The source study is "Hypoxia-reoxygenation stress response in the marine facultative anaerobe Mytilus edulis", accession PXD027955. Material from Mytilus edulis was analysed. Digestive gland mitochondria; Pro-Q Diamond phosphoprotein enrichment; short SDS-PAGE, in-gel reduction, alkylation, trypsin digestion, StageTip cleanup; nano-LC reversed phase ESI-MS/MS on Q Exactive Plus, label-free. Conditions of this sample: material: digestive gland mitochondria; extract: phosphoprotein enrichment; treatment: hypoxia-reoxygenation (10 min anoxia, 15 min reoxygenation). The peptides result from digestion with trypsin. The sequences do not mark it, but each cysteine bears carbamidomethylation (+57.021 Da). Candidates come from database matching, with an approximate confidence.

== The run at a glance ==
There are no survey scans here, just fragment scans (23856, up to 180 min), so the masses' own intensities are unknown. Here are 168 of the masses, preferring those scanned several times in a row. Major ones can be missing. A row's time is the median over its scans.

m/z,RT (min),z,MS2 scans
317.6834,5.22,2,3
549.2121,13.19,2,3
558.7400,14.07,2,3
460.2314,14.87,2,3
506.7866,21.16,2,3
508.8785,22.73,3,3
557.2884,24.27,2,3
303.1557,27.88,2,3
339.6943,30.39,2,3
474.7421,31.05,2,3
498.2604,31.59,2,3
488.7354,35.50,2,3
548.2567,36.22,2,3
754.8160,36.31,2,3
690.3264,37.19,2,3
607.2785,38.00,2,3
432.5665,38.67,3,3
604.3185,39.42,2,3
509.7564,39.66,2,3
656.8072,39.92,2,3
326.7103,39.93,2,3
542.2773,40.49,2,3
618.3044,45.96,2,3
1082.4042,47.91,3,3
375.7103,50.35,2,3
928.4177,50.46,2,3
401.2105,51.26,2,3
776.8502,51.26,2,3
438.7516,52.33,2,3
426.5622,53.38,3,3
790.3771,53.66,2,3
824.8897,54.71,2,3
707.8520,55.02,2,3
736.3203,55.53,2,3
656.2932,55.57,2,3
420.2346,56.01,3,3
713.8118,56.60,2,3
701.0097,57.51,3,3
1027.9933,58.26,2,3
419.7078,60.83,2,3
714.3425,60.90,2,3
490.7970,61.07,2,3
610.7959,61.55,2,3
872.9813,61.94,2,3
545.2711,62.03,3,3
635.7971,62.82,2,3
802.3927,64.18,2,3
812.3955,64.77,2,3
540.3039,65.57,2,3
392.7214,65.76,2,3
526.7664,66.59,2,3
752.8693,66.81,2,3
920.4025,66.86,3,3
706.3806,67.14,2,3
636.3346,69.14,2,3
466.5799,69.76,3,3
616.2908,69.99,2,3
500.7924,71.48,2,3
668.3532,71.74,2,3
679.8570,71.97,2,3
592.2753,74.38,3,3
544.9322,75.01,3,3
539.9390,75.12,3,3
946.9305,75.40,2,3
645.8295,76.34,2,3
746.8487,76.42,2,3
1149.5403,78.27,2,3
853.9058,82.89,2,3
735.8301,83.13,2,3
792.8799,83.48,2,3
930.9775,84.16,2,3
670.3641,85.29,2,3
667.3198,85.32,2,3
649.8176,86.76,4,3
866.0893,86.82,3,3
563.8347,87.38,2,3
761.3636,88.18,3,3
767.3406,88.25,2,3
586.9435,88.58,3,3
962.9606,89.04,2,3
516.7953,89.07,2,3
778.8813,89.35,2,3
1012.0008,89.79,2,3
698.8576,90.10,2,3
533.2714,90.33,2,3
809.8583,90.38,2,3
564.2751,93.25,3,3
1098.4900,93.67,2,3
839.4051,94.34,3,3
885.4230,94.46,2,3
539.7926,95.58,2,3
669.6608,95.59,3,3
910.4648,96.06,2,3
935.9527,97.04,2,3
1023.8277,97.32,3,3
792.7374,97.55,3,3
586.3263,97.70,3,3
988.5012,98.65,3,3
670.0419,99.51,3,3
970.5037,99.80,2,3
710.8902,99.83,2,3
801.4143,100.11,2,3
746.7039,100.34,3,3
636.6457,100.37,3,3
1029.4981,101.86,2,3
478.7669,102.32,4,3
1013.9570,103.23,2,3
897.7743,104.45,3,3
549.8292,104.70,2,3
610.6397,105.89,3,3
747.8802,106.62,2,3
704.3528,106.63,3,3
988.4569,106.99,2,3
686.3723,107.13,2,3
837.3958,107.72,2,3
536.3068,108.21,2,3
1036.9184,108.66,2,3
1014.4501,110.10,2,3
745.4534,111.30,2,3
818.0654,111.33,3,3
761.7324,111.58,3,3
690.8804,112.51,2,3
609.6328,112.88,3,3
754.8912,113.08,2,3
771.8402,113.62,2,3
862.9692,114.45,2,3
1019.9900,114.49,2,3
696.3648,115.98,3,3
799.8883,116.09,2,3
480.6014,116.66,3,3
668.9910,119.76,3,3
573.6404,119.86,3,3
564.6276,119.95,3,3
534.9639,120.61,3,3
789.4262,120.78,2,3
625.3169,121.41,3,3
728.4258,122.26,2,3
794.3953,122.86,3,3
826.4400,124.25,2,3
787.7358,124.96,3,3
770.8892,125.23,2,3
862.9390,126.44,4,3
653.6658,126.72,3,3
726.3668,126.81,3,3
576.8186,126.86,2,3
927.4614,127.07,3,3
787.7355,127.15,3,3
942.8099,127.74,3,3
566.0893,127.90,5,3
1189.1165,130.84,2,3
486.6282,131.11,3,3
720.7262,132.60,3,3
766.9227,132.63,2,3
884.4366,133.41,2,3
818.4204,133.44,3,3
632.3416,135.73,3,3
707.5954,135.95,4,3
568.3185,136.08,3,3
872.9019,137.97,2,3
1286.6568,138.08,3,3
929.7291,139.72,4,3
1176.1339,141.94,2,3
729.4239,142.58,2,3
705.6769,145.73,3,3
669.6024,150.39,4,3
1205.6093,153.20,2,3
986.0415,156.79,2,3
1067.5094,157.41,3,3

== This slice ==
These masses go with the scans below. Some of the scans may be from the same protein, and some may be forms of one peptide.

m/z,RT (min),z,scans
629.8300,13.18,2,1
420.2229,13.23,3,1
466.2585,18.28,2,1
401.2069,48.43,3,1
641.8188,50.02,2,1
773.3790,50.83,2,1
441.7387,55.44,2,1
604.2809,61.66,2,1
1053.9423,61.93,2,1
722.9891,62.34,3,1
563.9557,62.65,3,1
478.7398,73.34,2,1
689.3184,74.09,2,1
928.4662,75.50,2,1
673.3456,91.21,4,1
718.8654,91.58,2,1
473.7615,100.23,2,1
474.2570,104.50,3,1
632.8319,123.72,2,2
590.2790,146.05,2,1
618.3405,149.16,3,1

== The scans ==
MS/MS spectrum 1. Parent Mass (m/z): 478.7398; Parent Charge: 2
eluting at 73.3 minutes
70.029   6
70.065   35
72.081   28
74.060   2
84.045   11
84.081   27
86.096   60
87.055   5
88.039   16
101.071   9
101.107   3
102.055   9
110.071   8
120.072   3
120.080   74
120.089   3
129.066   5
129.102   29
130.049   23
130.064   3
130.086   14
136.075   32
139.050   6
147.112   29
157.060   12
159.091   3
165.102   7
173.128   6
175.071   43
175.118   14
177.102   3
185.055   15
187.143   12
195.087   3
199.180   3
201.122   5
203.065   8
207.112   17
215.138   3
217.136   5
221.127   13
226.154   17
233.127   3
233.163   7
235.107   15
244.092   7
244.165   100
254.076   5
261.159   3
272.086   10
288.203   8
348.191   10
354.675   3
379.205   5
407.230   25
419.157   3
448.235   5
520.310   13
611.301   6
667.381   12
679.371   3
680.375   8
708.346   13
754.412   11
Top candidate: DSSFLYPK
P(correct): 0.99
Marked peaks:
70.029   6 <none>
70.065   35 <Imm-P>
72.081   28 <none>
74.060   2 <none>
84.045   11 <none>
84.081   27 <Imm-K-NH3>
86.096   60 <Imm-L/I>
87.055   5 <none>
88.039   16 <a1>
101.071   9 <none>
101.107   3 <Imm-K>
102.055   9 <none>
110.071   8 <none>
120.072   3 <none>
120.080   74 <Imm-F>
120.089   3 <none>
129.066   5 <none>
129.102   29 <y1-H2O>
130.049   23 <none>
130.064   3 <none>
130.086   14 <y1-NH3>
136.075   32 <Imm-Y>
139.050   6 <none>
147.112   29 <y1>
157.060   12 <none>
159.091   3 <none>
165.102   7 <none>
173.128   6 <none>
175.071   43 <a2>
175.118   14 <none>
177.102   3 <none>
185.055   15 <b2-H2O>
187.143   12 <none>
195.087   3 <none>
199.180   3 <none>
201.122   5 <none>
203.065   8 <b2>
207.112   17 <internal SF-CO>
215.138   3 <none>
217.136   5 <none>
221.127   13 <none>
226.154   17 <y2-H2O>
233.127   3 <none>
233.163   7 <internal FL-CO>
235.107   15 <internal SF>
244.092   7 <none>
244.165   100 <y2>
254.076   5 <none>
261.159   3 <internal FL>
272.086   10 <b3-H2O>
288.203   8 <none>
348.191   10 <internal SFL>
354.675   3 <none>
379.205   5 <none>
407.230   25 <y3>
419.157   3 <b4-H2O>
448.235   5 <none>
520.310   13 <y4>
611.301   6 <none>
667.381   12 <y5>
679.371   3 <none>
680.375   8 <none>
708.346   13 <none>
754.412   11 <y6>

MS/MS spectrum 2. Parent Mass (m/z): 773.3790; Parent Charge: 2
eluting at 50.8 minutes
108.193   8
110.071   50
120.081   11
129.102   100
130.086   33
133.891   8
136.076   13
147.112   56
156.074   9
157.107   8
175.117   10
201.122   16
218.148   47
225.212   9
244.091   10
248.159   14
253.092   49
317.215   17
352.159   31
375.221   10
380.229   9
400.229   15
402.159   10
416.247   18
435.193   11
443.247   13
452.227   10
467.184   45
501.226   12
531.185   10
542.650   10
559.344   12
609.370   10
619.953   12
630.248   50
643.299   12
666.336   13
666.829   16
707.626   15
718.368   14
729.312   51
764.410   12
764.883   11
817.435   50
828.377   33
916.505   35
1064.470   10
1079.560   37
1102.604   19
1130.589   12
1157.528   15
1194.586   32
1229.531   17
Top candidate: VDHDYVVNSAEVAK
P(correct): 0.99
Marked peaks:
108.193   8 <none>
110.071   50 <Imm-H>
120.081   11 <none>
129.102   100 <y1-H2O>
130.086   33 <y1-NH3>
133.891   8 <none>
136.076   13 <Imm-Y>
147.112   56 <y1>
156.074   9 <none>
157.107   8 <none>
175.117   10 <none>
201.122   16 <y2-NH3>
218.148   47 <y2>
225.212   9 <none>
244.091   10 <none>
248.159   14 <none>
253.092   49 <internal DH>
317.215   17 <y3>
352.159   31 <b3>
375.221   10 <none>
380.229   9 <none>
400.229   15 <none>
402.159   10 <internal NSAE>
416.247   18 <none>
435.193   11 <none>
443.247   13 <none>
452.227   10 <none>
467.184   45 <b4>
501.226   12 <none>
531.185   10 <none>
542.650   10 <none>
559.344   12 <none>
609.370   10 <none>
619.953   12 <none>
630.248   50 <b5>
643.299   12 <none>
666.336   13 <y12++>
666.829   16 <none>
707.626   15 <none>
718.368   14 <y7>
729.312   51 <b6>
764.410   12 <none>
764.883   11 <none>
817.435   50 <y8>
828.377   33 <b7>
916.505   35 <y9>
1064.470   10 <none>
1079.560   37 <y10>
1102.604   19 <none>
1130.589   12 <none>
1157.528   15 <none>
1194.586   32 <y11>
1229.531   17 <b11>

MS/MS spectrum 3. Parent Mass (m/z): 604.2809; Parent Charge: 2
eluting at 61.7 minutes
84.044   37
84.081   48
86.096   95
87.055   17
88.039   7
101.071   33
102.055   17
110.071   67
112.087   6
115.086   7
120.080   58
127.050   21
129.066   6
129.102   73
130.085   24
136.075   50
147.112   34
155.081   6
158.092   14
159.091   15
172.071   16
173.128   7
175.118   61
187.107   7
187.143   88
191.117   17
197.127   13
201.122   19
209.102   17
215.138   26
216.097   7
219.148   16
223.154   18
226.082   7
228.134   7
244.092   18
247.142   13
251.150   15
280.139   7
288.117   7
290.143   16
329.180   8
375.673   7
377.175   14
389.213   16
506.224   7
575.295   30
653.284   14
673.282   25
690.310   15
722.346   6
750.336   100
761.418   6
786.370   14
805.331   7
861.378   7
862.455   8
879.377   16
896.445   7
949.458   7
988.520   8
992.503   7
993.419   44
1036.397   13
Top candidate: TLNEPFESDR
P(correct): 0.99
Marked peaks:
84.044   37 <Imm-E-H2O>
84.081   48 <none>
86.096   95 <Imm-L/I>
87.055   17 <Imm-N>
88.039   7 <Imm-D>
101.071   33 <none>
102.055   17 <Imm-E>
110.071   67 <none>
112.087   6 <Imm-R-NH3>
115.086   7 <none>
120.080   58 <Imm-F>
127.050   21 <none>
129.066   6 <none>
129.102   73 <none>
130.085   24 <none>
136.075   50 <none>
147.112   34 <none>
155.081   6 <none>
158.092   14 <y1-NH3>
159.091   15 <none>
172.071   16 <none>
173.128   7 <none>
175.118   61 <y1>
187.107   7 <none>
187.143   88 <a2>
191.117   17 <none>
197.127   13 <b2-H2O>
201.122   19 <none>
209.102   17 <none>
215.138   26 <b2>
216.097   7 <internal NE-CO>
219.148   16 <none>
223.154   18 <none>
226.082   7 <internal NE-H2O>
228.134   7 <internal LN>
244.092   18 <internal NE>
247.142   13 <none>
251.150   15 <none>
280.139   7 <none>
288.117   7 <none>
290.143   16 <y2>
329.180   8 <b3>
375.673   7 <y6++>
377.175   14 <y3>
389.213   16 <none>
506.224   7 <none>
575.295   30 <none>
653.284   14 <y5>
673.282   25 <none>
690.310   15 <none>
722.346   6 <none>
750.336   100 <y6>
761.418   6 <none>
786.370   14 <none>
805.331   7 <none>
861.378   7 <none>
862.455   8 <none>
879.377   16 <y7>
896.445   7 <none>
949.458   7 <none>
988.520   8 <none>
992.503   7 <none>
993.419   44 <y8>
1036.397   13 <none>

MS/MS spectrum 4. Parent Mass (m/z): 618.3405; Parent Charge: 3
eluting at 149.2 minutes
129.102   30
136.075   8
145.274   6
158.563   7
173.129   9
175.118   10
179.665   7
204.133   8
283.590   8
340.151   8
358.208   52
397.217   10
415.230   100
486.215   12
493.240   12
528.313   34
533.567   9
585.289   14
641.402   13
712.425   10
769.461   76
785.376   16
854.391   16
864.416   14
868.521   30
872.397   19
Top candidate: QDLEVAESIVGAILGPGGK
P(correct): 0.99
Marked peaks:
129.102   30 <y1-H2O>
136.075   8 <none>
145.274   6 <none>
158.563   7 <none>
173.129   9 <none>
175.118   10 <none>
179.665   7 <none>
204.133   8 <y2>
283.590   8 <none>
340.151   8 <b3-NH3>
358.208   52 <y4>
397.217   10 <none>
415.230   100 <y5>
486.215   12 <b4>
493.240   12 <none>
528.313   34 <y6>
533.567   9 <none>
585.289   14 <b5>
641.402   13 <y7>
712.425   10 <y8>
769.461   76 <y9>
785.376   16 <b7>
854.391   16 <b8-H2O>
864.416   14 <none>
868.521   30 <y10>
872.397   19 <b8>

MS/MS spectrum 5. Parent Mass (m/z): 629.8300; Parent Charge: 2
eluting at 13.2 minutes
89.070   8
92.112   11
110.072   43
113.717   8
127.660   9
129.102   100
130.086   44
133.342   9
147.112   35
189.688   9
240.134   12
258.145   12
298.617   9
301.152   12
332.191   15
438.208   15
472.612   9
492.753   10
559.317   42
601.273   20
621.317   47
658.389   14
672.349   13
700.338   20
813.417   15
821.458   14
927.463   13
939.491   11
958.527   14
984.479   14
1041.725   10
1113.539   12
Top candidate: KGDHYVLNGQK
P(correct): 0.99
Marked peaks:
89.070   8 <none>
92.112   11 <none>
110.072   43 <Imm-H>
113.717   8 <none>
127.660   9 <none>
129.102   100 <y1-H2O>
130.086   44 <y1-NH3>
133.342   9 <none>
147.112   35 <y1>
189.688   9 <none>
240.134   12 <none>
258.145   12 <y2-NH3>
298.617   9 <none>
301.152   12 <b3>
332.191   15 <y3>
438.208   15 <b4>
472.612   9 <none>
492.753   10 <b9++>
559.317   42 <y5>
601.273   20 <b5>
621.317   47 <parent-NH3++>
658.389   14 <y6>
672.349   13 <none>
700.338   20 <b6>
813.417   15 <b7>
821.458   14 <y7>
927.463   13 <b8>
939.491   11 <none>
958.527   14 <y8>
984.479   14 <b9>
1041.725   10 <none>
1113.539   12 <y10-NH3>

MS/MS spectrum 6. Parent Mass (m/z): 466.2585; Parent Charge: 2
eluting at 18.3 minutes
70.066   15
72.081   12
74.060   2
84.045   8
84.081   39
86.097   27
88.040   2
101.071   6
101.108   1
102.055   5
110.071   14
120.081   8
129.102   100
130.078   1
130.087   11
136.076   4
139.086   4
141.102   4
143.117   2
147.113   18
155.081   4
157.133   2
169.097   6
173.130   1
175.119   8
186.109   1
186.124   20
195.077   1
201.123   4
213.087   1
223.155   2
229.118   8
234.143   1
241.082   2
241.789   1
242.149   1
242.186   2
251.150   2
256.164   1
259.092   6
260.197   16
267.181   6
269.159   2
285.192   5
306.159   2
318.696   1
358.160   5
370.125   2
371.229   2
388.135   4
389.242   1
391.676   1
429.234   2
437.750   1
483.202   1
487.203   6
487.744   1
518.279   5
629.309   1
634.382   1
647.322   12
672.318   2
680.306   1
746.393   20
Top candidate: GKVEEELK
P(correct): 0.99
Marked peaks:
70.066   15 <none>
72.081   12 <Imm-V>
74.060   2 <none>
84.045   8 <Imm-E-H2O>
84.081   39 <Imm-K-NH3>
86.097   27 <Imm-L/I>
88.040   2 <none>
101.071   6 <none>
101.108   1 <Imm-K>
102.055   5 <Imm-E>
110.071   14 <none>
120.081   8 <none>
129.102   100 <y1-H2O>
130.078   1 <none>
130.087   11 <y1-NH3>
136.076   4 <none>
139.086   4 <none>
141.102   4 <none>
143.117   2 <none>
147.113   18 <y1>
155.081   4 <none>
157.133   2 <none>
169.097   6 <b2-NH3>
173.130   1 <none>
175.119   8 <none>
186.109   1 <none>
186.124   20 <b2>
195.077   1 <none>
201.123   4 <none>
213.087   1 <none>
223.155   2 <none>
229.118   8 <none>
234.143   1 <none>
241.082   2 <none>
241.789   1 <none>
242.149   1 <none>
242.186   2 <y2-H2O>
251.150   2 <none>
256.164   1 <none>
259.092   6 <none>
260.197   16 <y2>
267.181   6 <b3-H2O>
269.159   2 <none>
285.192   5 <b3>
306.159   2 <none>
318.696   1 <none>
358.160   5 <internal VEE>
370.125   2 <internal EEE-H2O>
371.229   2 <y3-H2O>
388.135   4 <internal EEE>
389.242   1 <y3>
391.676   1 <none>
429.234   2 <y7-NH3++>
437.750   1 <y7++>
483.202   1 <none>
487.203   6 <internal VEEE>
487.744   1 <none>
518.279   5 <y4>
629.309   1 <y5-H2O>
634.382   1 <none>
647.322   12 <y5>
672.318   2 <b6>
680.306   1 <none>
746.393   20 <y6>

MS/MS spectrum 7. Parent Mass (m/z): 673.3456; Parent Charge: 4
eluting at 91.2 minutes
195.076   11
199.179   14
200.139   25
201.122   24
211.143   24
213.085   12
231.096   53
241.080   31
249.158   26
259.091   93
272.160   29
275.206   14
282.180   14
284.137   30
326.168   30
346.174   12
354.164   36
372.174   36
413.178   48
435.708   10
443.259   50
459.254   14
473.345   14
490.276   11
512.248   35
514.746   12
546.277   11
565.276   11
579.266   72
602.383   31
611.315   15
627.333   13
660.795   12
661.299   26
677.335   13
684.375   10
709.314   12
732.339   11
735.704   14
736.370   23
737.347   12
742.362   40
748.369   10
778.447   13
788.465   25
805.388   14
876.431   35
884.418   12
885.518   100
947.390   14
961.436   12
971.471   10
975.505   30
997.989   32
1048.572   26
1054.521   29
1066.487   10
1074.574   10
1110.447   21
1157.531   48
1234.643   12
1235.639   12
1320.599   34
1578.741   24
Top candidate: EEIIPIAAHHDQTGEYPWEVVKK picked at isotope +1
P(correct): 0.99
Marked peaks:
195.076   11 <none>
199.179   14 <none>
200.139   25 <none>
201.122   24 <none>
211.143   24 <none>
213.085   12 <none>
231.096   53 <a2>
241.080   31 <b2-H2O>
249.158   26 <none>
259.091   93 <b2>
272.160   29 <none>
275.206   14 <y2>
282.180   14 <internal PIA>
284.137   30 <none>
326.168   30 <none>
346.174   12 <none>
354.164   36 <b3-H2O>
372.174   36 <b3>
413.178   48 <internal PWE>
435.708   10 <none>
443.259   50 <y7++>
459.254   14 <none>
473.345   14 <y4>
490.276   11 <internal PIAAH>
512.248   35 <internal PWEV>
514.746   12 <none>
546.277   11 <none>
565.276   11 <none>
579.266   72 <none>
602.383   31 <y5>
611.315   15 <internal PWEVV>
627.333   13 <internal PIAAHH>
660.795   12 <none>
661.299   26 <none>
677.335   13 <none>
684.375   10 <none>
709.314   12 <none>
732.339   11 <none>
735.704   14 <y19+++>
736.370   23 <none>
737.347   12 <none>
742.362   40 <none>
748.369   10 <b14-NH3++>
778.447   13 <none>
788.465   25 <y6>
805.388   14 <none>
876.431   35 <none>
884.418   12 <none>
885.518   100 <y7>
947.390   14 <none>
961.436   12 <none>
971.471   10 <none>
975.505   30 <none>
997.989   32 <y17++>
1048.572   26 <y8>
1054.521   29 <y18++>
1066.487   10 <none>
1074.574   10 <none>
1110.447   21 <none>
1157.531   48 <none>
1234.643   12 <y10>
1235.639   12 <y10 isotope>
1320.599   34 <none>
1578.741   24 <y13>

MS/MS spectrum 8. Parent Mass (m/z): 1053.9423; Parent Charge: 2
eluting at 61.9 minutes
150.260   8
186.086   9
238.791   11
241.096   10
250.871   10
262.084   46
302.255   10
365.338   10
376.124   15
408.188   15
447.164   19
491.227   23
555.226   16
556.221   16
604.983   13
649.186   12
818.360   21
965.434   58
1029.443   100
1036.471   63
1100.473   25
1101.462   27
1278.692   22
Top candidate: no reliable match

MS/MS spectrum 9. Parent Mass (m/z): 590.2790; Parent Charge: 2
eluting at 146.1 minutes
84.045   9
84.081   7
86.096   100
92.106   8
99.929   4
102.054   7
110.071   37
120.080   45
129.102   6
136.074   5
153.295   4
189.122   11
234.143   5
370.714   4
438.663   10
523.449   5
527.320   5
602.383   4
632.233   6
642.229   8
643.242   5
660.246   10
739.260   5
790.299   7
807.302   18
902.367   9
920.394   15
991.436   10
Top candidate: EDFMHFLAIG
P(correct): 0.90
Marked peaks:
84.045   9 <Imm-E-H2O>
84.081   7 <none>
86.096   100 <Imm-L/I>
92.106   8 <none>
99.929   4 <none>
102.054   7 <a1>
110.071   37 <Imm-H>
120.080   45 <Imm-F>
129.102   6 <none>
136.074   5 <none>
153.295   4 <none>
189.122   11 <y2>
234.143   5 <none>
370.714   4 <none>
438.663   10 <none>
523.449   5 <none>
527.320   5 <none>
602.383   4 <none>
632.233   6 <none>
642.229   8 <b5-H2O>
643.242   5 <none>
660.246   10 <b5>
739.260   5 <none>
790.299   7 <none>
807.302   18 <b6>
902.367   9 <none>
920.394   15 <b7>
991.436   10 <b8>

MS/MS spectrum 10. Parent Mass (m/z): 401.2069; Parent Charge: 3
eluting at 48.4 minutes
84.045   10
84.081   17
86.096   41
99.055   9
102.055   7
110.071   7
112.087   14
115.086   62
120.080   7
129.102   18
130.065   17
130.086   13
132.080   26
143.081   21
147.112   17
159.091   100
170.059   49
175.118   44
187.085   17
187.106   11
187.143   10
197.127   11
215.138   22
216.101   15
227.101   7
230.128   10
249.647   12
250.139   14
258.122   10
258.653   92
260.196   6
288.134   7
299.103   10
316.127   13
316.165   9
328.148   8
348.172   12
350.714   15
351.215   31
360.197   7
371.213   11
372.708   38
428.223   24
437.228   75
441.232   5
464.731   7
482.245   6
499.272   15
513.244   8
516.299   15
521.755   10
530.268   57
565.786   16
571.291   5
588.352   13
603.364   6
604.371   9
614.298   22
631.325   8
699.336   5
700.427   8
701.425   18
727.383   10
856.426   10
Top candidate: AAWEIDQGRR
P(correct): 0.99
Marked peaks:
84.045   10 <Imm-E-H2O>
84.081   17 <none>
86.096   41 <Imm-L/I>
99.055   9 <none>
102.055   7 <Imm-E>
110.071   7 <none>
112.087   14 <Imm-R-NH3>
115.086   62 <a2>
120.080   7 <none>
129.102   18 <none>
130.065   17 <none>
130.086   13 <none>
132.080   26 <none>
143.081   21 <b2>
147.112   17 <none>
159.091   100 <Imm-W>
170.059   49 <none>
175.118   44 <y1>
187.085   17 <none>
187.106   11 <none>
187.143   10 <none>
197.127   11 <none>
215.138   22 <none>
216.101   15 <none>
227.101   7 <none>
230.128   10 <internal AW-CO>
249.647   12 <none>
250.139   14 <y4-NH3++>
258.122   10 <internal AW>
258.653   92 <y4++>
260.196   6 <none>
288.134   7 <internal WE-CO>
299.103   10 <none>
316.127   13 <internal WE>
316.165   9 <y5++>
328.148   8 <none>
348.172   12 <none>
350.714   15 <none>
351.215   31 <none>
360.197   7 <none>
371.213   11 <y3-NH3>
372.708   38 <y6++>
428.223   24 <y7-H2O++>
437.228   75 <y7++>
441.232   5 <none>
464.731   7 <none>
482.245   6 <none>
499.272   15 <y4-NH3>
513.244   8 <none>
516.299   15 <y4>
521.755   10 <y8-NH3++>
530.268   57 <y8++>
565.786   16 <y9++>
571.291   5 <b5>
588.352   13 <none>
603.364   6 <none>
604.371   9 <none>
614.298   22 <y5-NH3>
631.325   8 <y5>
699.336   5 <none>
700.427   8 <none>
701.425   18 <none>
727.383   10 <y6-NH3>
856.426   10 <y7-NH3>

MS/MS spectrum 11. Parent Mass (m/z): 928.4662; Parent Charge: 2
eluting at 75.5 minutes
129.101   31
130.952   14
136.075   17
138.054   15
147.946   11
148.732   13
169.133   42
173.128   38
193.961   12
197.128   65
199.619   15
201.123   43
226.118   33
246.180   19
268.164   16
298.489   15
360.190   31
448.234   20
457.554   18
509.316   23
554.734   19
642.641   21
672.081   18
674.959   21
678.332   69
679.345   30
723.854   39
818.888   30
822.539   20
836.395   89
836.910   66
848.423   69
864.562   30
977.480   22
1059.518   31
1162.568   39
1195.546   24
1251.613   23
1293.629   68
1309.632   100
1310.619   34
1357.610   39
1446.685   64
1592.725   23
Top candidate: SLTPVYAM[+15.9949]QGITESDVK picked at isotope +1
P(correct): 0.75
Marked peaks:
129.101   31 <y1-H2O>
130.952   14 <none>
136.075   17 <Imm-Y>
138.054   15 <none>
147.946   11 <none>
148.732   13 <none>
169.133   42 <none>
173.128   38 <a2>
193.961   12 <none>
197.128   65 <none>
199.619   15 <none>
201.123   43 <b2>
226.118   33 <none>
246.180   19 <y2>
268.164   16 <none>
298.489   15 <none>
360.190   31 <internal PVY>
448.234   20 <y4>
457.554   18 <none>
509.316   23 <none>
554.734   19 <none>
642.641   21 <none>
672.081   18 <none>
674.959   21 <none>
678.332   69 <y6>
679.345   30 <none>
723.854   39 <none>
818.888   30 <y15-H2O++>
822.539   20 <none>
836.395   89 <none>
836.910   66 <none>
848.423   69 <y8>
864.562   30 <none>
977.480   22 <none>
1059.518   31 <y10-CH4SO>
1162.568   39 <none>
1195.546   24 <none>
1251.613   23 <none>
1293.629   68 <none>
1309.632   100 <none>
1310.619   34 <none>
1357.610   39 <y12>
1446.685   64 <none>
1592.725   23 <b15-NH3>

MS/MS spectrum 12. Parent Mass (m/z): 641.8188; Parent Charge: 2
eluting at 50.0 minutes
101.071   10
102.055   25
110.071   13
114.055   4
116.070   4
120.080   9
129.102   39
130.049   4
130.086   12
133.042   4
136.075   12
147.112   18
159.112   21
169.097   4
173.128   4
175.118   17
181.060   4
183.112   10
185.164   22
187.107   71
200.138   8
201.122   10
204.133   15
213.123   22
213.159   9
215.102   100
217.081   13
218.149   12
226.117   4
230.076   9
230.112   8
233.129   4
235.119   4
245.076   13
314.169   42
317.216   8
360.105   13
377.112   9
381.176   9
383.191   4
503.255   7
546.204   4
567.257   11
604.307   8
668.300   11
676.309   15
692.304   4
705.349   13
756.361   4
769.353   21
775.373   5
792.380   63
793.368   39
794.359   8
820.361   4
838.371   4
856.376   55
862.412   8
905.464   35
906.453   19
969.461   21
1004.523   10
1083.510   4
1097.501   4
Top candidate: DVVISTTGM[+15.9949]TSR
P(correct): 0.99
Marked peaks:
101.071   10 <none>
102.055   25 <none>
110.071   13 <none>
114.055   4 <none>
116.070   4 <none>
120.080   9 <none>
129.102   39 <none>
130.049   4 <none>
130.086   12 <none>
133.042   4 <none>
136.075   12 <none>
147.112   18 <none>
159.112   21 <none>
169.097   4 <none>
173.128   4 <none>
175.118   17 <y1>
181.060   4 <none>
183.112   10 <none>
185.164   22 <none>
187.107   71 <a2>
200.138   8 <none>
201.122   10 <none>
204.133   15 <none>
213.123   22 <none>
213.159   9 <none>
215.102   100 <b2>
217.081   13 <none>
218.149   12 <none>
226.117   4 <none>
230.076   9 <none>
230.112   8 <none>
233.129   4 <none>
235.119   4 <none>
245.076   13 <none>
314.169   42 <b3>
317.216   8 <none>
360.105   13 <none>
377.112   9 <none>
381.176   9 <none>
383.191   4 <none>
503.255   7 <y5-CH4SO>
546.204   4 <none>
567.257   11 <y5>
604.307   8 <none>
668.300   11 <y6>
676.309   15 <none>
692.304   4 <none>
705.349   13 <y7-CH4SO>
756.361   4 <none>
769.353   21 <y7>
775.373   5 <none>
792.380   63 <y8-CH4SO>
793.368   39 <none>
794.359   8 <none>
820.361   4 <none>
838.371   4 <y8-H2O>
856.376   55 <y8>
862.412   8 <none>
905.464   35 <y9-CH4SO>
906.453   19 <none>
969.461   21 <y9>
1004.523   10 <none>
1083.510   4 <none>
1097.501   4 <none>

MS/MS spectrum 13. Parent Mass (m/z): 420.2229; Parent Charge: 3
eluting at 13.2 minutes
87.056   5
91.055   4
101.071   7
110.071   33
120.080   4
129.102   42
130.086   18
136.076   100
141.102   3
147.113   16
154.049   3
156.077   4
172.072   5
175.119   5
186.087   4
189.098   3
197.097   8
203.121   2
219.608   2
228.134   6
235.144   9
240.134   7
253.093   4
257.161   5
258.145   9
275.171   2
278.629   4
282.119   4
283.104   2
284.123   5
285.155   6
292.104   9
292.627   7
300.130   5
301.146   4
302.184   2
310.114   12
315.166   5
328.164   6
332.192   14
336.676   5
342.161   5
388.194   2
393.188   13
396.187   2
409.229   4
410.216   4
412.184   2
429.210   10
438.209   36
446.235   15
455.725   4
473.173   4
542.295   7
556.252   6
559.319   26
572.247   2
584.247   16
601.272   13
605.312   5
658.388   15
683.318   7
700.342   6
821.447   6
Same neutral mass as scan 5, at another charge and at about the same time. The peaks in common include that scan's b4, b5, b6, y1, y3, y5, y6 and y7.
Top candidate: KGDHYVLNGQK
P(correct): 0.99
Marked peaks:
87.056   5 <Imm-N>
91.055   4 <none>
101.071   7 <Imm-Q>
110.071   33 <Imm-H>
120.080   4 <none>
129.102   42 <y1-H2O>
130.086   18 <y1-NH3>
136.076   100 <Imm-Y>
141.102   3 <none>
147.113   16 <y1>
154.049   3 <none>
156.077   4 <none>
172.072   5 <internal NG>
175.119   5 <none>
186.087   4 <internal GQ>
189.098   3 <none>
197.097   8 <none>
203.121   2 <none>
219.608   2 <b4++>
228.134   6 <internal LN>
235.144   9 <none>
240.134   7 <none>
253.093   4 <internal DH>
257.161   5 <y2-H2O>
258.145   9 <y2-NH3>
275.171   2 <y2>
278.629   4 <none>
282.119   4 <none>
283.104   2 <none>
284.123   5 <b3-NH3>
285.155   6 <internal LNG>
292.104   9 <none>
292.627   7 <b5-NH3++>
300.130   5 <internal NGQ>
301.146   4 <none>
302.184   2 <none>
310.114   12 <internal GDH>
315.166   5 <y3-NH3>
328.164   6 <none>
332.192   14 <y3>
336.676   5 <none>
342.161   5 <b6-NH3++>
388.194   2 <none>
393.188   13 <none>
396.187   2 <none>
409.229   4 <none>
410.216   4 <a4>
412.184   2 <none>
429.210   10 <y4-NH3>
438.209   36 <b4>
446.235   15 <y4>
455.725   4 <b8-NH3++>
473.173   4 <none>
542.295   7 <y5-NH3>
556.252   6 <none>
559.319   26 <y5>
572.247   2 <none>
584.247   16 <b5-NH3>
601.272   13 <b5>
605.312   5 <none>
658.388   15 <y6>
683.318   7 <b6-NH3>
700.342   6 <b6>
821.447   6 <y7>

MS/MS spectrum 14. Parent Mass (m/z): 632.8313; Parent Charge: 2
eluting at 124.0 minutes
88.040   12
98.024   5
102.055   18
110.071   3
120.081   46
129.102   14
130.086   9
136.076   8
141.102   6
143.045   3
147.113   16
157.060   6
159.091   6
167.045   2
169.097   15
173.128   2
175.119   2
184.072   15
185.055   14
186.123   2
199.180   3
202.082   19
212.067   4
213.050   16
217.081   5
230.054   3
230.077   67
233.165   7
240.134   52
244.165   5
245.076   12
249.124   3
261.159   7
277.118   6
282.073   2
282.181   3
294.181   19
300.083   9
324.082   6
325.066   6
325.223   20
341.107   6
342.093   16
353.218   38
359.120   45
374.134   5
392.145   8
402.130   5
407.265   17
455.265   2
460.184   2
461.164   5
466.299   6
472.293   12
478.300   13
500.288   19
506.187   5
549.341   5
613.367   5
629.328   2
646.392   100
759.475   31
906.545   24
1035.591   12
Top candidate: NDEFLPAALFK
P(correct): 0.99
Marked peaks:
88.040   12 <Imm-D>
98.024   5 <none>
102.055   18 <Imm-E>
110.071   3 <none>
120.081   46 <Imm-F>
129.102   14 <y1-H2O>
130.086   9 <y1-NH3>
136.076   8 <none>
141.102   6 <internal PA-CO>
143.045   3 <none>
147.113   16 <y1>
157.060   6 <none>
159.091   6 <none>
167.045   2 <none>
169.097   15 <internal PA>
173.128   2 <none>
175.119   2 <none>
184.072   15 <none>
185.055   14 <none>
186.123   2 <none>
199.180   3 <none>
202.082   19 <a2>
212.067   4 <b2-H2O>
213.050   16 <b2-NH3>
217.081   5 <internal DE-CO>
230.054   3 <none>
230.077   67 <b2>
233.165   7 <internal FL-CO>
240.134   52 <internal PAA>
244.165   5 <none>
245.076   12 <internal DE>
249.124   3 <internal EF-CO>
261.159   7 <internal FL>
277.118   6 <internal EF>
282.073   2 <none>
282.181   3 <internal LPA>
294.181   19 <y2>
300.083   9 <none>
324.082   6 <none>
325.066   6 <none>
325.223   20 <none>
341.107   6 <b3-H2O>
342.093   16 <b3-NH3>
353.218   38 <internal LPAA>
359.120   45 <b3>
374.134   5 <internal DEF-H2O>
392.145   8 <internal DEF>
402.130   5 <none>
407.265   17 <y3>
455.265   2 <none>
460.184   2 <none>
461.164   5 <none>
466.299   6 <none>
472.293   12 <none>
478.300   13 <y4>
500.288   19 <internal PAALF>
506.187   5 <b4>
549.341   5 <y5>
613.367   5 <none>
629.328   2 <none>
646.392   100 <y6>
759.475   31 <y7>
906.545   24 <y8>
1035.591   12 <y9>

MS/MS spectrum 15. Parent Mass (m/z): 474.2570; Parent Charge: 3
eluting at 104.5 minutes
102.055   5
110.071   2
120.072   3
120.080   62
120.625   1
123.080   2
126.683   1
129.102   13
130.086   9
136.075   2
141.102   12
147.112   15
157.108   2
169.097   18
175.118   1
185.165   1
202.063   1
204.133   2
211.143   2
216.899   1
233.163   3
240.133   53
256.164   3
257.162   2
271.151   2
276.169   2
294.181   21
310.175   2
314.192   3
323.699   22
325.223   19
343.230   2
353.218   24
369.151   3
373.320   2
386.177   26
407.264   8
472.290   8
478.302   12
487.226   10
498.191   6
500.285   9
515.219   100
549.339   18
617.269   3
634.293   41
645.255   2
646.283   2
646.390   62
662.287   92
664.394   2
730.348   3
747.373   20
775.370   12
Against scan 14, this peptide measures about 156.10 Da heavier. Shared peaks include that scan's y1, y2, y3, y4, y5 and y6. Shifted by that mass: that scan's b2 to 386.177 (b3 here), b3 to 515.219 (b4 here), b4 to 662.287 (b5 here).
Top candidate: RNDEFLPAALFK
P(correct): 0.99
Marked peaks:
102.055   5 <Imm-E>
110.071   2 <none>
120.072   3 <none>
120.080   62 <Imm-F>
120.625   1 <none>
123.080   2 <none>
126.683   1 <none>
129.102   13 <y1-H2O>
130.086   9 <y1-NH3>
136.075   2 <none>
141.102   12 <internal PA-CO>
147.112   15 <y1>
157.108   2 <none>
169.097   18 <internal PA>
175.118   1 <none>
185.165   1 <none>
202.063   1 <none>
204.133   2 <y3++>
211.143   2 <internal LP>
216.899   1 <none>
233.163   3 <none>
240.133   53 <internal PAA>
256.164   3 <internal AAL>
257.162   2 <none>
271.151   2 <b2>
276.169   2 <y2-H2O>
294.181   21 <y2>
310.175   2 <none>
314.192   3 <none>
323.699   22 <y6++>
325.223   19 <none>
343.230   2 <none>
353.218   24 <internal LPAA>
369.151   3 <b3-NH3>
373.320   2 <none>
386.177   26 <b3>
407.264   8 <y3>
472.290   8 <none>
478.302   12 <y4>
487.226   10 <a4>
498.191   6 <b4-NH3>
500.285   9 <internal PAALF>
515.219   100 <b4>
549.339   18 <y5>
617.269   3 <none>
634.293   41 <a5>
645.255   2 <b5-NH3>
646.283   2 <none>
646.390   62 <y6>
662.287   92 <b5>
664.394   2 <none>
730.348   3 <none>
747.373   20 <a6>
775.370   12 <b6>

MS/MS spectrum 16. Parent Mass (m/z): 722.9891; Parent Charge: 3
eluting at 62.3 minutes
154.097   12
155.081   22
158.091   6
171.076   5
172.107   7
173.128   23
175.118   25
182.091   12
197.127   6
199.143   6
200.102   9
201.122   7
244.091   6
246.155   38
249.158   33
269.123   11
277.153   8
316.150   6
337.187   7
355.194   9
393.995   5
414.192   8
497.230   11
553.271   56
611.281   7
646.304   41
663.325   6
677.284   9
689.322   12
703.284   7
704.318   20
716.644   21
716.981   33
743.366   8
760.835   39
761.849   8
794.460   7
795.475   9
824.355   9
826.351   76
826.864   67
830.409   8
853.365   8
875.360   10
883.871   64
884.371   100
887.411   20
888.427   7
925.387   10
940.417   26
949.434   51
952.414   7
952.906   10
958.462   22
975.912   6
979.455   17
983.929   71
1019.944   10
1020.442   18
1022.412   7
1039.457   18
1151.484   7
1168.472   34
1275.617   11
Top candidate: no peptide assigned

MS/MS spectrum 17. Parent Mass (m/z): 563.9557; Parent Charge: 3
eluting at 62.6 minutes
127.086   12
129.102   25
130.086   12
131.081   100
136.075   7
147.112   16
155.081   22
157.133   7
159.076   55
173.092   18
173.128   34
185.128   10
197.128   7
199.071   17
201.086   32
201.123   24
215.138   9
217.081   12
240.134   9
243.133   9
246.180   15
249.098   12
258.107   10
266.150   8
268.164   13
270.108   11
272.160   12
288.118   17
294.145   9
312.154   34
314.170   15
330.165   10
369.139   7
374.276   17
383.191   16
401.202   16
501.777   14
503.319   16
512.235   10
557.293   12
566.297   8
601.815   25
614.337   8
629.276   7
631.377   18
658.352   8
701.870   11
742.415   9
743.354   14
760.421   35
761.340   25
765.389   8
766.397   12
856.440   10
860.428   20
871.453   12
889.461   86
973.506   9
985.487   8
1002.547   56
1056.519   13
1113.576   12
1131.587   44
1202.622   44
Top candidate: SAESLAEIEEQEKVK
P(correct): 0.99
Marked peaks:
127.086   12 <none>
129.102   25 <y1-H2O>
130.086   12 <y1-NH3>
131.081   100 <a2>
136.075   7 <none>
147.112   16 <y1>
155.081   22 <none>
157.133   7 <internal LA-CO>
159.076   55 <b2>
173.092   18 <internal AE-CO>
173.128   34 <internal SL-CO>
185.128   10 <internal LA>
197.128   7 <none>
199.071   17 <internal ES-H2O>
201.086   32 <internal AE>
201.123   24 <internal SL>
215.138   9 <internal EI-CO>
217.081   12 <internal ES>
240.134   9 <none>
243.133   9 <internal EI>
246.180   15 <y2>
249.098   12 <none>
258.107   10 <internal EQ>
266.150   8 <none>
268.164   13 <none>
270.108   11 <b3-H2O>
272.160   12 <internal SLA>
288.118   17 <b3>
294.145   9 <none>
312.154   34 <internal ESL-H2O>
314.170   15 <internal LAE>
330.165   10 <internal ESL>
369.139   7 <none>
374.276   17 <y3>
383.191   16 <none>
401.202   16 <internal AESL>
501.777   14 <y8++>
503.319   16 <y4>
512.235   10 <none>
557.293   12 <y9-H2O++>
566.297   8 <y9++>
601.815   25 <y10++>
614.337   8 <none>
629.276   7 <none>
631.377   18 <y5>
658.352   8 <y11++>
701.870   11 <y12++>
742.415   9 <y6-H2O>
743.354   14 <none>
760.421   35 <y6>
761.340   25 <none>
765.389   8 <none>
766.397   12 <y13++>
856.440   10 <none>
860.428   20 <none>
871.453   12 <y7-H2O>
889.461   86 <y7>
973.506   9 <none>
985.487   8 <none>
1002.547   56 <y8>
1056.519   13 <none>
1113.576   12 <y9-H2O>
1131.587   44 <y9>
1202.622   44 <y10>

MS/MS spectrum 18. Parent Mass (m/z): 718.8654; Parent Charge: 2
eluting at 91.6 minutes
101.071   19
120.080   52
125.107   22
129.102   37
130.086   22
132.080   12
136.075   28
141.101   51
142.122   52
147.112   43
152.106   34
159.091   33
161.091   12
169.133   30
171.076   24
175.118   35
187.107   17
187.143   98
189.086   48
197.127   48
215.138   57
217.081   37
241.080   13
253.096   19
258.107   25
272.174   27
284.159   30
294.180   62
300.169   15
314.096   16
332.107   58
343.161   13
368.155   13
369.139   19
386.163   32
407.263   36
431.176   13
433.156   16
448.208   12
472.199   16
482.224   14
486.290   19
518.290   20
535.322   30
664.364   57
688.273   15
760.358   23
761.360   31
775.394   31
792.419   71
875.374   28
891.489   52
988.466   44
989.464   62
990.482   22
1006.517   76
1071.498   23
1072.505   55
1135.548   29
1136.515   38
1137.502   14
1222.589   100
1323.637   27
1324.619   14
Top candidate: LTSEDVQEQIFK
P(correct): 0.99
Marked peaks:
101.071   19 <Imm-Q>
120.080   52 <Imm-F>
125.107   22 <none>
129.102   37 <y1-H2O>
130.086   22 <y1-NH3>
132.080   12 <none>
136.075   28 <none>
141.101   51 <none>
142.122   52 <none>
147.112   43 <y1>
152.106   34 <none>
159.091   33 <none>
161.091   12 <internal TS-CO>
169.133   30 <none>
171.076   24 <internal TS-H2O>
175.118   35 <none>
187.107   17 <none>
187.143   98 <a2>
189.086   48 <internal TS>
197.127   48 <b2-H2O>
215.138   57 <b2>
217.081   37 <internal SE>
241.080   13 <none>
253.096   19 <none>
258.107   25 <internal QE>
272.174   27 <none>
284.159   30 <b3-H2O>
294.180   62 <y2>
300.169   15 <none>
314.096   16 <internal SED-H2O>
332.107   58 <internal SED>
343.161   13 <internal DVQ>
368.155   13 <internal QEQ-H2O>
369.139   19 <none>
386.163   32 <internal QEQ>
407.263   36 <y3>
431.176   13 <internal SEDV>
433.156   16 <internal TSED>
448.208   12 <none>
472.199   16 <internal EDVQ>
482.224   14 <none>
486.290   19 <none>
518.290   20 <y4-NH3>
535.322   30 <y4>
664.364   57 <y5>
688.273   15 <none>
760.358   23 <none>
761.360   31 <none>
775.394   31 <y6-NH3>
792.419   71 <y6>
875.374   28 <none>
891.489   52 <y7>
988.466   44 <none>
989.464   62 <none>
990.482   22 <none>
1006.517   76 <y8>
1071.498   23 <none>
1072.505   55 <none>
1135.548   29 <y9>
1136.515   38 <none>
1137.502   14 <none>
1222.589   100 <y10>
1323.637   27 <y11>
1324.619   14 <none>

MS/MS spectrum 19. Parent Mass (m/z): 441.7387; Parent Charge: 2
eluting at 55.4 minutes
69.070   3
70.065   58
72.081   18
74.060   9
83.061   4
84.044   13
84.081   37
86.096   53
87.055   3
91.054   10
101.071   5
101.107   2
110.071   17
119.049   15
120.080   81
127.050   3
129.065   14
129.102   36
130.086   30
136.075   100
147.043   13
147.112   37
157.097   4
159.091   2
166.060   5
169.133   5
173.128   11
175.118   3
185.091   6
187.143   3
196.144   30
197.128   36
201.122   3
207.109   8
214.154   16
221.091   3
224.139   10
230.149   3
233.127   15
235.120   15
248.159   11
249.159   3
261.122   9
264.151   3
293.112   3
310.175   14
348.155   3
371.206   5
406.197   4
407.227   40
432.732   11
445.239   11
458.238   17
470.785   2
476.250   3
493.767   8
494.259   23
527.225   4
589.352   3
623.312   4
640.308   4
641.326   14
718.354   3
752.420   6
Top candidate: QIFSPYK
P(correct): 0.99
Marked peaks:
69.070   3 <none>
70.065   58 <Imm-P>
72.081   18 <none>
74.060   9 <none>
83.061   4 <none>
84.044   13 <Imm-Q-NH3>
84.081   37 <Imm-K-NH3>
86.096   53 <Imm-L/I>
87.055   3 <none>
91.054   10 <none>
101.071   5 <a1>
101.107   2 <Imm-K>
110.071   17 <none>
119.049   15 <none>
120.080   81 <Imm-F>
127.050   3 <none>
129.065   14 <none>
129.102   36 <y1-H2O>
130.086   30 <y1-NH3>
136.075   100 <Imm-Y>
147.043   13 <none>
147.112   37 <y1>
157.097   4 <internal SP-CO>
159.091   2 <none>
166.060   5 <none>
169.133   5 <none>
173.128   11 <none>
175.118   3 <none>
185.091   6 <internal SP>
187.143   3 <none>
196.144   30 <none>
197.128   36 <none>
201.122   3 <none>
207.109   8 <none>
214.154   16 <a2>
221.091   3 <none>
224.139   10 <b2-H2O>
230.149   3 <none>
233.127   15 <internal PY-CO>
235.120   15 <none>
248.159   11 <none>
249.159   3 <none>
261.122   9 <internal PY>
264.151   3 <none>
293.112   3 <none>
310.175   14 <y2>
348.155   3 <internal SPY>
371.206   5 <b3-H2O>
406.197   4 <none>
407.227   40 <y3>
432.732   11 <parent-H2O++>
445.239   11 <internal IFSP>
458.238   17 <b4-H2O>
470.785   2 <none>
476.250   3 <b4>
493.767   8 <none>
494.259   23 <y4>
527.225   4 <none>
589.352   3 <none>
623.312   4 <y5-H2O>
640.308   4 <none>
641.326   14 <y5>
718.354   3 <b6-H2O>
752.420   6 <none>

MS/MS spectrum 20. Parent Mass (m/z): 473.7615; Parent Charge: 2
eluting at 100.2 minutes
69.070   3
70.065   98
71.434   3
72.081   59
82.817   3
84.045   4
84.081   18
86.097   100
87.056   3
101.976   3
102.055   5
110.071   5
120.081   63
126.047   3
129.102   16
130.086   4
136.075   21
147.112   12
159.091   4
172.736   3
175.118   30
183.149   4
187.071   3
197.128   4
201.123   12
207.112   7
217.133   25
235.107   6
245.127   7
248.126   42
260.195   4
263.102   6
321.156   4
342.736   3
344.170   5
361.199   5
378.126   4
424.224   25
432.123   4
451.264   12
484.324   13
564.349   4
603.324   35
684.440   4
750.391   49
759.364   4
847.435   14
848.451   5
Top candidate: VPFELWR
P(correct): 0.98
Marked peaks:
69.070   3 <none>
70.065   98 <Imm-P>
71.434   3 <none>
72.081   59 <Imm-V>
82.817   3 <none>
84.045   4 <Imm-E-H2O>
84.081   18 <none>
86.097   100 <Imm-L/I>
87.056   3 <none>
101.976   3 <none>
102.055   5 <Imm-E>
110.071   5 <none>
120.081   63 <Imm-F>
126.047   3 <none>
129.102   16 <none>
130.086   4 <none>
136.075   21 <none>
147.112   12 <none>
159.091   4 <Imm-W>
172.736   3 <none>
175.118   30 <y1>
183.149   4 <none>
187.071   3 <none>
197.128   4 <b2>
201.123   12 <none>
207.112   7 <none>
217.133   25 <internal PF-CO>
235.107   6 <none>
245.127   7 <internal PF>
248.126   42 <none>
260.195   4 <none>
263.102   6 <none>
321.156   4 <none>
342.736   3 <none>
344.170   5 <y2-NH3>
361.199   5 <y2>
378.126   4 <none>
424.224   25 <y6++>
432.123   4 <none>
451.264   12 <none>
484.324   13 <none>
564.349   4 <none>
603.324   35 <y4>
684.440   4 <none>
750.391   49 <y5>
759.364   4 <none>
847.435   14 <y6>
848.451   5 <none>

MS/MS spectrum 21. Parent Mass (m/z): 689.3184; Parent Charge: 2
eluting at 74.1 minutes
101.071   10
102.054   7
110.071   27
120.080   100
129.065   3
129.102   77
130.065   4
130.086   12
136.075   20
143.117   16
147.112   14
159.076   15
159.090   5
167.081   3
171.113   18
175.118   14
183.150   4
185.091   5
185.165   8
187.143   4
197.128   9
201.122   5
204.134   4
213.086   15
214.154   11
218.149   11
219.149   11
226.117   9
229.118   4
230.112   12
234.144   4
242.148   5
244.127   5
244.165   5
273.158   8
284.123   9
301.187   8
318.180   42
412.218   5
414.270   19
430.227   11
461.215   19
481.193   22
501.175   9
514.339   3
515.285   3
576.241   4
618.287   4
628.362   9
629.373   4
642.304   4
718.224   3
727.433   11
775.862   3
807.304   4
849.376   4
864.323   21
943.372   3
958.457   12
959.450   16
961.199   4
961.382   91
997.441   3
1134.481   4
Top candidate: GLFVPGCADCGPK
P(correct): 0.99
Marked peaks:
101.071   10 <none>
102.054   7 <none>
110.071   27 <none>
120.080   100 <Imm-F>
129.065   3 <none>
129.102   77 <y1-H2O>
130.065   4 <none>
130.086   12 <y1-NH3>
136.075   20 <none>
143.117   16 <a2>
147.112   14 <y1>
159.076   15 <none>
159.090   5 <none>
167.081   3 <none>
171.113   18 <b2>
175.118   14 <none>
183.150   4 <none>
185.091   5 <none>
185.165   8 <none>
187.143   4 <none>
197.128   9 <internal VP>
201.122   5 <none>
204.134   4 <none>
213.086   15 <none>
214.154   11 <none>
218.149   11 <none>
219.149   11 <none>
226.117   9 <none>
229.118   4 <none>
230.112   12 <none>
234.144   4 <none>
242.148   5 <none>
244.127   5 <none>
244.165   5 <y2>
273.158   8 <none>
284.123   9 <none>
301.187   8 <y3>
318.180   42 <b3>
412.218   5 <none>
414.270   19 <none>
430.227   11 <none>
461.215   19 <y4>
481.193   22 <y9++>
501.175   9 <internal PGCAD>
514.339   3 <none>
515.285   3 <none>
576.241   4 <y5>
618.287   4 <none>
628.362   9 <none>
629.373   4 <none>
642.304   4 <none>
718.224   3 <none>
727.433   11 <none>
775.862   3 <none>
807.304   4 <y7>
849.376   4 <none>
864.323   21 <y8>
943.372   3 <y9-H2O>
958.457   12 <none>
959.450   16 <none>
961.199   4 <none>
961.382   91 <y9>
997.441   3 <none>
1134.481   4 <b11>

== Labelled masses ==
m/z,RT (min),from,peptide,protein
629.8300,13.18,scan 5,KGDHYVLNGQK,"Medium-chain specific acyl-CoA dehydrogenase, mitochondrial (A0A8S3UN61)"
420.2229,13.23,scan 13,KGDHYVLNGQK,"Medium-chain specific acyl-CoA dehydrogenase, mitochondrial (A0A8S3UN61)"
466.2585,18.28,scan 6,GKVEEELK,HTATIP2 (A0A8S3US28)
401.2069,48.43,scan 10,AAWEIDQGRR,"Medium-chain specific acyl-CoA dehydrogenase, mitochondrial (A0A8S3UN61)"
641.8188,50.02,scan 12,DVVISTTGM[+15.9949]TSR,2-hydroxyacyl-CoA lyase 2 (A0A8S3RW58)
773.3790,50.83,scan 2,VDHDYVVNSAEVAK,HTATIP2 (A0A8S3US28)
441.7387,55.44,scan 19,QIFSPYK,2-hydroxyacyl-CoA lyase 2 (A0A8S3RW58)
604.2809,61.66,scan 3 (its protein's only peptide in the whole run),TLNEPFESDR,Uncharacterized protein (A0A8S3S0H1) (rests on one peptide)
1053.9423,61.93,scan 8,unknown,-
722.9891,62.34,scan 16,unknown,-
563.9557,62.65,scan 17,SAESLAEIEEQEKVK,Vitelline envelope sperm lysin receptor C-terminal domain-containing protein (A0A8S3U4Q1)
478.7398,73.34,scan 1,DSSFLYPK,HTATIP2 (A0A8S3US28)
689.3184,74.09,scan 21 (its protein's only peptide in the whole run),GLFVPGCADCGPK,SLC11A2 (A0A8S3TXX8) (rests on one peptide)
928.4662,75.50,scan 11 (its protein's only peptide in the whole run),SLTPVYAM[+15.9949]QGITESDVK picked at isotope +1 (uncertain),"CTNND2 (A0A8S3QY90), if the peptide is right (rests on one peptide)"
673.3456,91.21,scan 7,EEIIPIAAHHDQTGEYPWEVVKK picked at isotope +1,"Medium-chain specific acyl-CoA dehydrogenase, mitochondrial (A0A8S3UN61)"
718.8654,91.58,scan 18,LTSEDVQEQIFK,Small ribosomal subunit protein uS15 (A0A8S3R0L3)
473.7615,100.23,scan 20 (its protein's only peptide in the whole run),VPFELWR,GPR101 (A0A8S3V783) (rests on one peptide)
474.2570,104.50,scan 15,RNDEFLPAALFK,TMBIM6 (A0A8S3TB11)
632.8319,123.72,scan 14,NDEFLPAALFK,TMBIM6 (A0A8S3TB11)
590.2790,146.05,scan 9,EDFMHFLAIG,2-hydroxyacyl-CoA lyase 2 (A0A8S3RW58)
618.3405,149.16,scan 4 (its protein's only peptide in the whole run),QDLEVAESIVGAILGPGGK,NOVA (A0A8S3SXV9) (rests on one peptide)

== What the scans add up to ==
- Scans 1, 2 and 6: 3 peptides of HTATIP2 (MEDL_58810, A0A8S3US28). These scans cover residues 66-79, 97-104 and 107-114 of its 193 residues.
- Scans 5, 7, 10 and 13: 3 peptides of Medium-chain specific acyl-CoA dehydrogenase, mitochondrial (MEDL_58753, A0A8S3UN61). These scans cover residues 66-88, 187-197 and 348-357 of its 394 residues.
- Scans 9, 12 and 19: 3 peptides of 2-hydroxyacyl-CoA lyase 2 (MEDL_24594, A0A8S3RW58). These scans cover residues 248-254, 282-293 and 451-460 of its 460 residues.
- Scans 14 and 15: 2 peptides of TMBIM6 (MEDL_43497, A0A8S3TB11). These scans cover residues 7-18 of its 218 residues.